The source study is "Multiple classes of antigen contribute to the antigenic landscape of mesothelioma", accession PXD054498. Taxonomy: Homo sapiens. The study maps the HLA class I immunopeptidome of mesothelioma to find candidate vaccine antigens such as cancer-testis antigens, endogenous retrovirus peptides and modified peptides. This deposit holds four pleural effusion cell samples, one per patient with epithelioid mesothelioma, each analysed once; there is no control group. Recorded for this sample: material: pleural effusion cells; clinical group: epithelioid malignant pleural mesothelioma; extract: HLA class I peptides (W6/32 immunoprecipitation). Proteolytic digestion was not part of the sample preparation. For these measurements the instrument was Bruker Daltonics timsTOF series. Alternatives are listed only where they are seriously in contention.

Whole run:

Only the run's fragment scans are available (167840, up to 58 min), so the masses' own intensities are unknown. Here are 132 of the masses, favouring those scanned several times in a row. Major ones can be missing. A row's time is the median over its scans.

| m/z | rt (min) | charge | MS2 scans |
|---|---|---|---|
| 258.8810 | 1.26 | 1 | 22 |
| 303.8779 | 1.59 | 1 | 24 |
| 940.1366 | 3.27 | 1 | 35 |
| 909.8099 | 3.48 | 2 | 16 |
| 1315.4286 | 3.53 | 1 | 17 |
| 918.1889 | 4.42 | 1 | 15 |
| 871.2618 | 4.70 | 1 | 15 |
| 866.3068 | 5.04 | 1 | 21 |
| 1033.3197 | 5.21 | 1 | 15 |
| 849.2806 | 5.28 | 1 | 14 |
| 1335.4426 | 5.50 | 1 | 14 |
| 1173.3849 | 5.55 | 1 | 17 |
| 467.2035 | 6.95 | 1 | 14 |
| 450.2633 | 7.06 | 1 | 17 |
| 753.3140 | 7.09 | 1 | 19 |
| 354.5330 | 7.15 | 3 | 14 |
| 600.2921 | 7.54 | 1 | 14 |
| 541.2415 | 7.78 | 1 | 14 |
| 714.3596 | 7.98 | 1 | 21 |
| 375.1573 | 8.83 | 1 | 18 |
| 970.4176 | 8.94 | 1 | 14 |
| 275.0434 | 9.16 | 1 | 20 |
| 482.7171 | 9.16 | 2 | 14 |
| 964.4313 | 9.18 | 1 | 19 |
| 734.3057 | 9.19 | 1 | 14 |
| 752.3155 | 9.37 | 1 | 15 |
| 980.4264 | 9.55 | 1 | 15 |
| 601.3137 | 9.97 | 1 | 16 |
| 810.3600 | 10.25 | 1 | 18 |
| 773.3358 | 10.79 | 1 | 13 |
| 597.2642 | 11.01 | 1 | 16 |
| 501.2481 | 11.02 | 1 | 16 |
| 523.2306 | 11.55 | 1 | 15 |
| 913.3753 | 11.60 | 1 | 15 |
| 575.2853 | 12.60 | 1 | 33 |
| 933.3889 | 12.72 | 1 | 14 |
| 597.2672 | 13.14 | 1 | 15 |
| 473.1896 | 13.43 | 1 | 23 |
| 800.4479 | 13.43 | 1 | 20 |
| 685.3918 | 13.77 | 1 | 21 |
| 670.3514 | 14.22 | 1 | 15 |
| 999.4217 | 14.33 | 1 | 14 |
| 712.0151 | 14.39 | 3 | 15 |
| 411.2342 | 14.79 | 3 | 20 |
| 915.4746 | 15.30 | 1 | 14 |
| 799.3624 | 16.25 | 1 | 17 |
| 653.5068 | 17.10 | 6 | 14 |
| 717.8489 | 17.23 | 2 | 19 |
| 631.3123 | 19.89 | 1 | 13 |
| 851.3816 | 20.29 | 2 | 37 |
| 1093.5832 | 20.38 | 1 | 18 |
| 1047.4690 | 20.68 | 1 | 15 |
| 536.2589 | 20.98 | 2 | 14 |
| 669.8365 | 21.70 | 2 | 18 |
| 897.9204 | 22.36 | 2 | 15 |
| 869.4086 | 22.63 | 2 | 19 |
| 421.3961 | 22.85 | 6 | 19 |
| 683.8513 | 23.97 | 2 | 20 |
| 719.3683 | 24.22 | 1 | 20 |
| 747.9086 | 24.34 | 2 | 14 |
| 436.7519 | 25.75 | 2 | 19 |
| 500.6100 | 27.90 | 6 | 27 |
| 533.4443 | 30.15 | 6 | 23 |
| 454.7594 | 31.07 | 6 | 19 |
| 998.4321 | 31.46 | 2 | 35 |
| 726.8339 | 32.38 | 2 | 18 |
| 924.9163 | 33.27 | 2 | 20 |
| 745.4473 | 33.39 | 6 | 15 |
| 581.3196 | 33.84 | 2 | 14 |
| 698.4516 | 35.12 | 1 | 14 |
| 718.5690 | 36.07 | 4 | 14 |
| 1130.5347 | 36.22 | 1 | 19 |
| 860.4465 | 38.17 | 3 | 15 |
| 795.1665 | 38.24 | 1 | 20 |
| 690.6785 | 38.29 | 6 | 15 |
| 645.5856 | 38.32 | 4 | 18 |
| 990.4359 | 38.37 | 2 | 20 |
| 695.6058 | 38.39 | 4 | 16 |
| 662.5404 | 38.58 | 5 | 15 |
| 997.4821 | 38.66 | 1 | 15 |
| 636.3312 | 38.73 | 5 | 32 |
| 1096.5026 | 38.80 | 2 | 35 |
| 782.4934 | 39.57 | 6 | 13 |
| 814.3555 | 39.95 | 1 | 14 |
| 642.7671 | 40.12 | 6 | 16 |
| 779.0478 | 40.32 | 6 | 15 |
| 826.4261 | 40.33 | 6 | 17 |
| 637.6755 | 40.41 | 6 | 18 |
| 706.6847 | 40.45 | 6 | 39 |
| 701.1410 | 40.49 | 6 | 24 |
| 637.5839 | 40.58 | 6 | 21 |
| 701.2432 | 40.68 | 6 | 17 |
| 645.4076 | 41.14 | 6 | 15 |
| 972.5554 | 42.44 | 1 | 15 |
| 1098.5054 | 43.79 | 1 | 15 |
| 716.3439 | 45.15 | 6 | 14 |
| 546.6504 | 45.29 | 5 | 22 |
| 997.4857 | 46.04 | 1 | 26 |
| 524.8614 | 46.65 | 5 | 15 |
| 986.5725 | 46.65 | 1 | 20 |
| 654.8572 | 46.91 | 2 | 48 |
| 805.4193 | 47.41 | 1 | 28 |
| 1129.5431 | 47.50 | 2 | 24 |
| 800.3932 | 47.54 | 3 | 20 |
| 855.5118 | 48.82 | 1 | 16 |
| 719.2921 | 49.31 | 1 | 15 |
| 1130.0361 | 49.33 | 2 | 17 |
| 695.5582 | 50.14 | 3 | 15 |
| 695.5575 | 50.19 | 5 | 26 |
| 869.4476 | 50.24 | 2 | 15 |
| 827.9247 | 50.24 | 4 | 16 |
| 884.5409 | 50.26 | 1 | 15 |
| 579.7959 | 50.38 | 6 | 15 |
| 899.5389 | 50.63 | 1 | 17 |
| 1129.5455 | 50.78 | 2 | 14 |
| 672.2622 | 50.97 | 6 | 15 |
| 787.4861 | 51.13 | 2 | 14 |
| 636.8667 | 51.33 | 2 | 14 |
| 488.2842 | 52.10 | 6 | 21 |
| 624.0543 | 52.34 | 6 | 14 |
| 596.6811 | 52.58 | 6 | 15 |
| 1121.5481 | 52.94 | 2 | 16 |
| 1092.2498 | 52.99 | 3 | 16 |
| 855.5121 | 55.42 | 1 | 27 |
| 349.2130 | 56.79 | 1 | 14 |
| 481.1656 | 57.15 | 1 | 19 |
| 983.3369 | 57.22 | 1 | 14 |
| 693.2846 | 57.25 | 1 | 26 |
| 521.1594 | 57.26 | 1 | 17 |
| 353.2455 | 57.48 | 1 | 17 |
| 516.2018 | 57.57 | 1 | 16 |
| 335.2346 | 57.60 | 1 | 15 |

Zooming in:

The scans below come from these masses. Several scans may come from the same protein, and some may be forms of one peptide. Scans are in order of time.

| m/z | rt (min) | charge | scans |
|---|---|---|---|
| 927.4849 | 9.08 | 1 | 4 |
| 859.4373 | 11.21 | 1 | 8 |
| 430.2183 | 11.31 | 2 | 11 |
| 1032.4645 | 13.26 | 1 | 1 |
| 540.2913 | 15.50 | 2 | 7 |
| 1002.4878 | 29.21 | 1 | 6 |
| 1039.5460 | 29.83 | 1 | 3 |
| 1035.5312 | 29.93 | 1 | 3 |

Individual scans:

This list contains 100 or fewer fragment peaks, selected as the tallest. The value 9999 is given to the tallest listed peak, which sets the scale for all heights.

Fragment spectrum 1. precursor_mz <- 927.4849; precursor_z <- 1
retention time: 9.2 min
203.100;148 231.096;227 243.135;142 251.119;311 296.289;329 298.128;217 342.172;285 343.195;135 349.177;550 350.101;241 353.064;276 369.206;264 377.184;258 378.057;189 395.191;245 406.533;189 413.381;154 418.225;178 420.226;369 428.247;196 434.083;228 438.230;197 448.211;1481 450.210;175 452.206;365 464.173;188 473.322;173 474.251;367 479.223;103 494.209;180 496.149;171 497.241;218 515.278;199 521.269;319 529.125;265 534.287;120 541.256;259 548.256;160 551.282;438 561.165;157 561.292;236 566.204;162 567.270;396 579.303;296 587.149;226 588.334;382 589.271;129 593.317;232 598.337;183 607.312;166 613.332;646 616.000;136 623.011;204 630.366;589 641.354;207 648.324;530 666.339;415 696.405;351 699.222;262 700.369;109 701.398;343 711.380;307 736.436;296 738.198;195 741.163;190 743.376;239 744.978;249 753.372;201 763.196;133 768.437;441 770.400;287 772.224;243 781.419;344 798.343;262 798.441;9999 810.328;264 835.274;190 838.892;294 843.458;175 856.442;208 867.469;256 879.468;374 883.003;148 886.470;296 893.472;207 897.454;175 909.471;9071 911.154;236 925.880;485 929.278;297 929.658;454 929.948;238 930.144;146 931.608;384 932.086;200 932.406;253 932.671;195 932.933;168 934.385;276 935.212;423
Explained peaks: {"298.13": "b3", "349.18": "y3", "369.21": "int. PALS", "377.18": "b4-H2O", "395.19": "b4", "448.21": "b5-H2O", "515.28": "y5-H2O", "561.29": "b6-H2O", "579.30": "b6", "613.33": "y6-NH3", "630.37": "y6", "648.32": "b7-H2O", "666.34": "b7", "701.40": "y7", "753.37": "b8", "781.42": "y8-NH3", "798.44": "y8", "909.47": "precursor-H2O"}
Ranking:
#1 EPAPALSSR | high, 99%
Protein: mRNA decay activator protein ZFP36L1 (ZFP36L1, Q07352)

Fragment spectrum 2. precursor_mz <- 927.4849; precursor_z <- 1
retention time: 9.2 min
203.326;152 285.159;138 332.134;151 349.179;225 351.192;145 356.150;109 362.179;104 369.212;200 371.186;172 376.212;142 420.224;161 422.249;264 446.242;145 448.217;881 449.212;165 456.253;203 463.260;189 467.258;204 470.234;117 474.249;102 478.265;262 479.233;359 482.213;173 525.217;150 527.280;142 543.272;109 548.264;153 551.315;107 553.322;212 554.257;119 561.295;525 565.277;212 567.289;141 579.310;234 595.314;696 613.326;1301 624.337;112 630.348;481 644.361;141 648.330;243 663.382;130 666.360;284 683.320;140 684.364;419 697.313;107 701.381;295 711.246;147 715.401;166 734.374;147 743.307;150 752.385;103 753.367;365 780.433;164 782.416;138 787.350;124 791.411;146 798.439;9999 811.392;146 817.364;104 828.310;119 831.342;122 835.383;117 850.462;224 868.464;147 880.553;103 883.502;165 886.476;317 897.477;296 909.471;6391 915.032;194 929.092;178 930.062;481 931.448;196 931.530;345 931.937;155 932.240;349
The same precursor as scan 1 and at about the same time. The peaks in common include that scan's b6, b8, y3 and y8.
Explained peaks: {"349.18": "y3", "369.21": "int. PALS", "448.22": "b5-H2O", "551.32": "a6", "561.30": "b6-H2O", "579.31": "b6", "613.33": "y6-NH3", "630.35": "y6", "648.33": "b7-H2O", "684.36": "y7-NH3", "701.38": "y7", "753.37": "b8", "780.43": "y8-H2O", "798.44": "y8", "909.47": "precursor-H2O"}
Ranking:
#1 EPAPALSSR | high, 99%
Protein: mRNA decay activator protein ZFP36L1 (ZFP36L1, Q07352)

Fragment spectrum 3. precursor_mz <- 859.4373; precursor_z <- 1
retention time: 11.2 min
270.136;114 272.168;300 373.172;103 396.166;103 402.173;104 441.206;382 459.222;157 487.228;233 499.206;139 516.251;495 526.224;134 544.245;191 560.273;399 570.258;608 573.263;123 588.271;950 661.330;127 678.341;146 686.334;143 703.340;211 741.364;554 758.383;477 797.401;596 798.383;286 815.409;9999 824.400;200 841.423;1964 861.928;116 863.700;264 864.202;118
Explained peaks: {"270.14": "b3", "272.17": "y2", "441.21": "b6", "459.22": "y4-NH3", "487.23": "int. PAGGGF", "516.25": "y5-NH3", "560.27": "a7", "570.26": "b7-H2O", "573.26": "y6-NH3", "588.27": "b7", "661.33": "y7", "741.36": "y8-NH3", "758.38": "y8", "841.42": "precursor-H2O"}
Ranking:
#1 TPAGGGFPR | high, 99%
Protein: mRNA decay activator protein ZFP36L1 (ZFP36L1, Q07352)

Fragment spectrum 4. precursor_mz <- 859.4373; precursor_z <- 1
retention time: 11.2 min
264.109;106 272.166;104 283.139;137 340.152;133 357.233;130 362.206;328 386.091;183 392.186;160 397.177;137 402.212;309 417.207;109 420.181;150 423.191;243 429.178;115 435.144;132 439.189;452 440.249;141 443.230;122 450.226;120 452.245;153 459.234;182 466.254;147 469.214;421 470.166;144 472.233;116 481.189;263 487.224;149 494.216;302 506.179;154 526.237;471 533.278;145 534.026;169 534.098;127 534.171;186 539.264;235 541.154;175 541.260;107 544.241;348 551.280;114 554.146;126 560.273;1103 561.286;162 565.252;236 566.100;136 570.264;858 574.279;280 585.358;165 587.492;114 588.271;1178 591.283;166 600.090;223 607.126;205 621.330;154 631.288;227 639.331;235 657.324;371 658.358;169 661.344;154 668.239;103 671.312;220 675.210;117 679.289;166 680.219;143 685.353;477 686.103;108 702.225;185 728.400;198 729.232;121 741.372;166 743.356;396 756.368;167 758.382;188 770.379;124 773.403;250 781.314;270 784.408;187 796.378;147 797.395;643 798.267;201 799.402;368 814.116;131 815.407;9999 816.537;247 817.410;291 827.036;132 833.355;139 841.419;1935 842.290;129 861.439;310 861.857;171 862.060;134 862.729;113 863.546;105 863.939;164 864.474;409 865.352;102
Same precursor as scan 3 and at about the same time. The peaks in common include that scan's b7, y2, y7 and y8.
Explained peaks: {"272.17": "y2", "423.19": "b6-H2O", "459.23": "y4-NH3", "533.28": "y5", "560.27": "a7", "561.29": "a7 13C", "570.26": "b7-H2O", "588.27": "b7", "657.32": "a8", "661.34": "y7", "685.35": "b8", "741.37": "y8-NH3", "758.38": "y8", "841.42": "precursor-H2O"}
Ranking:
#1 TPAGGGFPR | high, 99%
Protein: mRNA decay activator protein ZFP36L1 (ZFP36L1, Q07352)

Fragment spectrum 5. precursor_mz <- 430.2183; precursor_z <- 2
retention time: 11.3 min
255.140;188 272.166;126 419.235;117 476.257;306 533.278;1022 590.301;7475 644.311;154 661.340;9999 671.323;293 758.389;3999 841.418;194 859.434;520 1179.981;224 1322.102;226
Same neutral mass as scan 3, in a different charge state and at about the same time. Shared peaks include that scan's y2, y7 and y8.
Explained peaks: {"255.14": "y2-NH3", "272.17": "y2", "419.24": "y3", "476.26": "y4", "533.28": "y5", "590.30": "y6", "644.31": "y7-NH3", "661.34": "y7", "758.39": "y8", "859.43": "precursor"}
Ranking:
#1 TPAGGGFPR | high, 99%
Protein: mRNA decay activator protein ZFP36L1 (ZFP36L1, Q07352)

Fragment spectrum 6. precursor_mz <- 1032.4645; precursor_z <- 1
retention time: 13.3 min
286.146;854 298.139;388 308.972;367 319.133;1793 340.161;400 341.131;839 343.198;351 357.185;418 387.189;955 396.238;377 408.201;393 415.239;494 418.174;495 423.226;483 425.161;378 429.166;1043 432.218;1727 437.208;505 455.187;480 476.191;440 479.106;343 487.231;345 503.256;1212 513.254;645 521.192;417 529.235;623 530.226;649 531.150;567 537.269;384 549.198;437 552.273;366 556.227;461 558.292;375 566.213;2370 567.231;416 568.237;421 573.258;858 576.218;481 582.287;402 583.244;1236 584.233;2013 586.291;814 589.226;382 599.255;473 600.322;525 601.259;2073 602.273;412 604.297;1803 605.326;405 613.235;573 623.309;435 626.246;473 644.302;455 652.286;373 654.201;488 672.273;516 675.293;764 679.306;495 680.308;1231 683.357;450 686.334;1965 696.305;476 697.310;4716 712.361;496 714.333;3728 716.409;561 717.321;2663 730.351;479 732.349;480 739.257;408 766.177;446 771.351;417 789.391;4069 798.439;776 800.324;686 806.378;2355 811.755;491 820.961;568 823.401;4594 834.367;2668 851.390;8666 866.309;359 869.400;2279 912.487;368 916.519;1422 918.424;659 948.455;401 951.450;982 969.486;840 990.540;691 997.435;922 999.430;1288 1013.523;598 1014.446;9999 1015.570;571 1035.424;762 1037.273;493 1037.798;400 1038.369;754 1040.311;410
Explained peaks: {"319.13": "y2", "423.23": "int. TALH", "429.17": "b4", "432.22": "y3", "503.26": "y4", "530.23": "b5", "573.26": "a6", "583.24": "b6-H2O", "584.23": "b6-NH3", "586.29": "y5-H2O", "601.26": "b6", "604.30": "y5", "686.33": "a7", "696.31": "b7-H2O", "697.31": "b7-NH3", "714.33": "b7", "732.35": "y6", "771.35": "y7-H2O", "789.39": "y7", "823.40": "a8", "834.37": "b8-NH3", "851.39": "b8", "918.42": "y8", "1014.45": "precursor-H2O"}
Ranking:
#1 NEGQTALHY | high, 98%
Protein: Acyl-CoA-binding domain-containing protein 6 (ACBD6, Q9BR61)

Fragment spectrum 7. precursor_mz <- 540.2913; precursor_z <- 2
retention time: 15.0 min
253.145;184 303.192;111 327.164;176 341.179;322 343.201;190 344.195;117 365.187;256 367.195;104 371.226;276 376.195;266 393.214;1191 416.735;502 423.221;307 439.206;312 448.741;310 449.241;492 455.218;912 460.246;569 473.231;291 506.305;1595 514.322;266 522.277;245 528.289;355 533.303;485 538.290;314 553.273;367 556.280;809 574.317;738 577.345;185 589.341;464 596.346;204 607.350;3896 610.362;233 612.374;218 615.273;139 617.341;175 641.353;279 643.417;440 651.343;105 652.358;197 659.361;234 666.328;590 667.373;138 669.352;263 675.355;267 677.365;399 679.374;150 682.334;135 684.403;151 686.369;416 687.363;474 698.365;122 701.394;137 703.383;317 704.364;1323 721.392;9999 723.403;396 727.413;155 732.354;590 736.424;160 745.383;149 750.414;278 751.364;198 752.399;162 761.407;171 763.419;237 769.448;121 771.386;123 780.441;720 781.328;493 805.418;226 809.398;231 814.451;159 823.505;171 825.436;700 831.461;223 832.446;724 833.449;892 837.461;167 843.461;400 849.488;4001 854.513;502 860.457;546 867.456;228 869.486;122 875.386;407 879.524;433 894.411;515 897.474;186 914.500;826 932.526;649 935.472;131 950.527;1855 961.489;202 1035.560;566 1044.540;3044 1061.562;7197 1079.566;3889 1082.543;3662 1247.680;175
Explained peaks: {"341.18": "b3-H2O", "344.20": "int. TKN", "376.20": "y3-NH3", "416.74": "y7-NH3 2+", "449.24": "b8-NH3 2+", "455.22": "b4-H2O", "473.23": "b4", "506.31": "y4", "589.34": "y5-H2O", "607.35": "y5", "659.36": "a6", "669.35": "b6-H2O", "687.36": "b6", "703.38": "y6-H2O", "704.36": "y6-NH3", "721.39": "y6", "843.46": "b7", "849.49": "y7", "897.47": "b8-NH3", "914.50": "b8", "932.53": "y8-H2O", "950.53": "y8", "1079.57": "precursor"}
Ranking:
#1 ETKNTLRAF | high, 99%
Protein: DNA mismatch repair protein Msh6 (MSH6, P52701)

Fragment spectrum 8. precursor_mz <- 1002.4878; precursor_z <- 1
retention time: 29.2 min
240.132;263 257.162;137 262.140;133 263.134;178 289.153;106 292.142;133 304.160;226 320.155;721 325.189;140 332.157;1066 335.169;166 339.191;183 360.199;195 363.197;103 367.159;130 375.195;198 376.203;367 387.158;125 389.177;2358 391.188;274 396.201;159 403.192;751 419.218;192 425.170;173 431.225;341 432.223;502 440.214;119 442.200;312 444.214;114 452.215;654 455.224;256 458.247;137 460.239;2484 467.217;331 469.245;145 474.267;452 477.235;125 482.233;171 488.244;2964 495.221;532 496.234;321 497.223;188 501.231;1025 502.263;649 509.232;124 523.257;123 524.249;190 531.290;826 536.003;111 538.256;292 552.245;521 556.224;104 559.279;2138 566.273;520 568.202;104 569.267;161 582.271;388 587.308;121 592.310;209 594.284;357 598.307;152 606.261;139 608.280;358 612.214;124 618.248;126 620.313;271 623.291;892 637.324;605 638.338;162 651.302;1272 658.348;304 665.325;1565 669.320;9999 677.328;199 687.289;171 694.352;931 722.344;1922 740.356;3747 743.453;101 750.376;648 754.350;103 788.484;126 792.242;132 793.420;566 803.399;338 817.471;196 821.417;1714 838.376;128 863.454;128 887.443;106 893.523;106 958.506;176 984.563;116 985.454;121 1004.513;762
Explained peaks: {"240.13": "int. APA", "263.13": "b2", "320.16": "y3-H2O", "332.16": "int. PAY", "389.18": "int. PAYG", "403.19": "int. APAY", "431.23": "b4", "474.27": "a5", "488.24": "int. PAYGV", "501.23": "y4", "502.26": "b5", "637.32": "a6", "638.34": "a6 13C", "665.33": "b6", "669.32": "y6", "694.35": "a7", "722.34": "b7", "740.36": "y7", "793.42": "a8", "803.40": "b8-H2O", "821.42": "b8", "985.45": "precursor-NH3"}
Ranking:
#1 YVAPAYGVY | high, 99%
Protein: Dolichyl pyrophosphate Glc1Man9GlcNAc2 alpha-1,3-glucosyltransferase (ALG8, Q9BVK2)

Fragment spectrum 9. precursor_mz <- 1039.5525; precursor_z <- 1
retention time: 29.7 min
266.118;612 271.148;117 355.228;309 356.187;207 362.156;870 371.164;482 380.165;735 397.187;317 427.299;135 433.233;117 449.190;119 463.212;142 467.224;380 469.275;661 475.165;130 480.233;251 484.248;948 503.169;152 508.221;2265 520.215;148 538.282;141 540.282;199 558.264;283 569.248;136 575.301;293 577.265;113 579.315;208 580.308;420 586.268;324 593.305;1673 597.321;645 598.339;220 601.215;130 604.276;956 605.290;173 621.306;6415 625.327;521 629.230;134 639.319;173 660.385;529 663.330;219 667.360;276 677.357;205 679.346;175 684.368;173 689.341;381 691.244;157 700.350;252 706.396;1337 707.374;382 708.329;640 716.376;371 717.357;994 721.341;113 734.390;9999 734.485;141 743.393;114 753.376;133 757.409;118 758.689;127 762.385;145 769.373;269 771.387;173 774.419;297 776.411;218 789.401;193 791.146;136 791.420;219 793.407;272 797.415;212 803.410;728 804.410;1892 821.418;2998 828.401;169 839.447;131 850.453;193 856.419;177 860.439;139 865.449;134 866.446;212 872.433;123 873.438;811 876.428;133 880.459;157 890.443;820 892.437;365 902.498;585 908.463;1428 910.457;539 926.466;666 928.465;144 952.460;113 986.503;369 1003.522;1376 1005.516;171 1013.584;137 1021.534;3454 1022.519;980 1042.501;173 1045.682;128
Explained peaks: {"266.12": "b2", "355.23": "int. QLL", "356.19": "int. NQL", "371.16": "int. QNQ", "380.17": "b3", "469.28": "int. NQLL", "480.23": "a4", "484.25": "int. QNQL", "508.22": "b4", "593.31": "a5", "604.28": "b5-NH3", "605.29": "b5-NH3 13C", "621.31": "b5", "660.39": "y6", "706.40": "a6", "716.38": "b6-H2O", "717.36": "b6-NH3", "734.39": "b6", "757.41": "y7-NH3", "774.42": "y7", "803.41": "b7-H2O", "821.42": "b7", "880.46": "a8", "890.44": "b8-H2O", "902.50": "y8", "908.46": "b8", "1021.53": "precursor-H2O", "1022.52": "precursor-NH3"}
Ranking:
#1 HQNQLLSSL | high, 99%
Protein: mRNA decay activator protein ZFP36L1 (ZFP36L1, Q07352)

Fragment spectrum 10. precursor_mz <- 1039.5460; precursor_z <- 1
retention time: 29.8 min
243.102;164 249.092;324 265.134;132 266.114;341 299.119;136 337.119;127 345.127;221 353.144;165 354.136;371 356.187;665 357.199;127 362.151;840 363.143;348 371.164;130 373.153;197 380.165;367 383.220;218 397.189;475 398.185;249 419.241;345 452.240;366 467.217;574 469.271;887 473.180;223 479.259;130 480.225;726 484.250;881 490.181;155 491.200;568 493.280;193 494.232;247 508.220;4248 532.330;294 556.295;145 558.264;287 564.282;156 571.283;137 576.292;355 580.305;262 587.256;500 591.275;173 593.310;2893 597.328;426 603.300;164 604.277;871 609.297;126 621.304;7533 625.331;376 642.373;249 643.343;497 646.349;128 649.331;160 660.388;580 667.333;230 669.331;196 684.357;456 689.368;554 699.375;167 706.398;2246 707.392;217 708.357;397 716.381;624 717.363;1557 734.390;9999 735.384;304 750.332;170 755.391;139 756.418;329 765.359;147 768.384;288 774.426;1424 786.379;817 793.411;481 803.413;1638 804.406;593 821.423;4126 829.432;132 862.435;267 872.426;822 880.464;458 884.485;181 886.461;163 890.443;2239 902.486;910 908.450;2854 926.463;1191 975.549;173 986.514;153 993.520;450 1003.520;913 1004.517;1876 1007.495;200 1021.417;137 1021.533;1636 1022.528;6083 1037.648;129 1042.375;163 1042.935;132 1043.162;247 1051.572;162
The same precursor as scan 9 and at about the same time. Recurring here: scan 9's b4, b5, b6, b7, b8, y6, y7 and y8.
Explained peaks: {"243.10": "int. QN", "356.19": "int. NQL", "371.16": "int. QNQ", "380.17": "b3", "419.24": "y4", "469.27": "int. NQLL", "480.23": "a4", "484.25": "int. QNQL", "491.20": "b4-NH3", "508.22": "b4", "532.33": "y5", "593.31": "a5", "603.30": "b5-H2O", "604.28": "b5-NH3", "621.30": "b5", "642.37": "y6-H2O", "660.39": "y6", "706.40": "a6", "707.39": "a6 13C", "716.38": "b6-H2O", "717.36": "b6-NH3", "734.39": "b6", "735.38": "b6 13C", "756.42": "y7-H2O", "774.43": "y7", "803.41": "b7-H2O", "804.41": "b7-H2O 13C", "821.42": "b7", "880.46": "a8", "884.49": "y8-H2O", "890.44": "b8-H2O", "902.49": "y8", "908.45": "b8", "1021.53": "precursor-H2O", "1022.53": "precursor-NH3"}
Ranking:
#1 HQNQLLSSL | high, 99%
Protein: mRNA decay activator protein ZFP36L1 (ZFP36L1, Q07352)

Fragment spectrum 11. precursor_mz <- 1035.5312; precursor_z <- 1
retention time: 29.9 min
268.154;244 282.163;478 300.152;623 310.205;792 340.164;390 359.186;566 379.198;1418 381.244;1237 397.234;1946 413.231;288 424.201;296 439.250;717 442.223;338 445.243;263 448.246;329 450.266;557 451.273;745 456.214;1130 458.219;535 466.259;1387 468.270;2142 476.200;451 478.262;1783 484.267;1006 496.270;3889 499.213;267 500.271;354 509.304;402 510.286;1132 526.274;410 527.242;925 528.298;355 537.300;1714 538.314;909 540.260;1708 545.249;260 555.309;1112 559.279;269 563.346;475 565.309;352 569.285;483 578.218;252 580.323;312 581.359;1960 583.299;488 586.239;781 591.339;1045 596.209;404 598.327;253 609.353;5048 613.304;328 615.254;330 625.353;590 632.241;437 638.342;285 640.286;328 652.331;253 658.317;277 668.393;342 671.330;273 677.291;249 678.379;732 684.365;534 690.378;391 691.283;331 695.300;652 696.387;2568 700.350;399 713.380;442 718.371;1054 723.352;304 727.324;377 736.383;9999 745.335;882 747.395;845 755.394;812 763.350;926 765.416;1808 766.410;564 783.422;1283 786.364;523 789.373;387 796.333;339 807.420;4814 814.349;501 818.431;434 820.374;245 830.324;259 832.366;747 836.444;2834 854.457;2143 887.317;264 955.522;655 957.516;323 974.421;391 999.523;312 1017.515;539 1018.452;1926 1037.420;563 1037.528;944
Explained peaks: {"300.15": "b3", "310.21": "int. PVI", "359.19": "int. ISSA", "381.24": "int. APVI", "478.26": "b5-H2O", "484.27": "int. PVISS", "496.27": "b5", "540.26": "y5", "555.31": "int. PVISSA", "581.36": "a6", "591.34": "b6-H2O", "609.35": "b6", "668.39": "a7", "678.38": "b7-H2O", "696.39": "b7", "718.37": "y7-H2O", "736.38": "y7", "765.42": "b8-H2O", "766.41": "b8-H2O 13C", "783.42": "b8", "807.42": "y8", "836.44": "b9-H2O", "854.46": "b9", "1017.52": "precursor-H2O"}
Ranking:
#1 EVAPVISSAY | high, 99%
Protein: Zinc finger protein Helios (IKZF2, Q9UKS7)

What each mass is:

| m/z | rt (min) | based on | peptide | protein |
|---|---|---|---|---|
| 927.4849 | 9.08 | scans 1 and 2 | EPAPALSSR | ZFP36L1 |
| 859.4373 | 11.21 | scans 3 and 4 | TPAGGGFPR | ZFP36L1 |
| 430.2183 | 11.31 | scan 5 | TPAGGGFPR | ZFP36L1 |
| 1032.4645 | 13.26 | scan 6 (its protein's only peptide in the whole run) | NEGQTALHY | ACBD6 (rests on one peptide) |
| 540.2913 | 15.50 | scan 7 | ETKNTLRAF | MSH6 |
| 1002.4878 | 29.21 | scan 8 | YVAPAYGVY | ALG8 |
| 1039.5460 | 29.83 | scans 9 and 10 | HQNQLLSSL | ZFP36L1 |
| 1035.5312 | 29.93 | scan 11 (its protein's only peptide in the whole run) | EVAPVISSAY | IKZF2 (rests on one peptide) |

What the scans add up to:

- Scans 1, 2, 3, 4, 5, 9 and 10: 3 peptides of mRNA decay activator protein ZFP36L1 (ZFP36L1, Q07352). These scans cover residues 43-51, 63-71 and 74-82 of its 338 residues.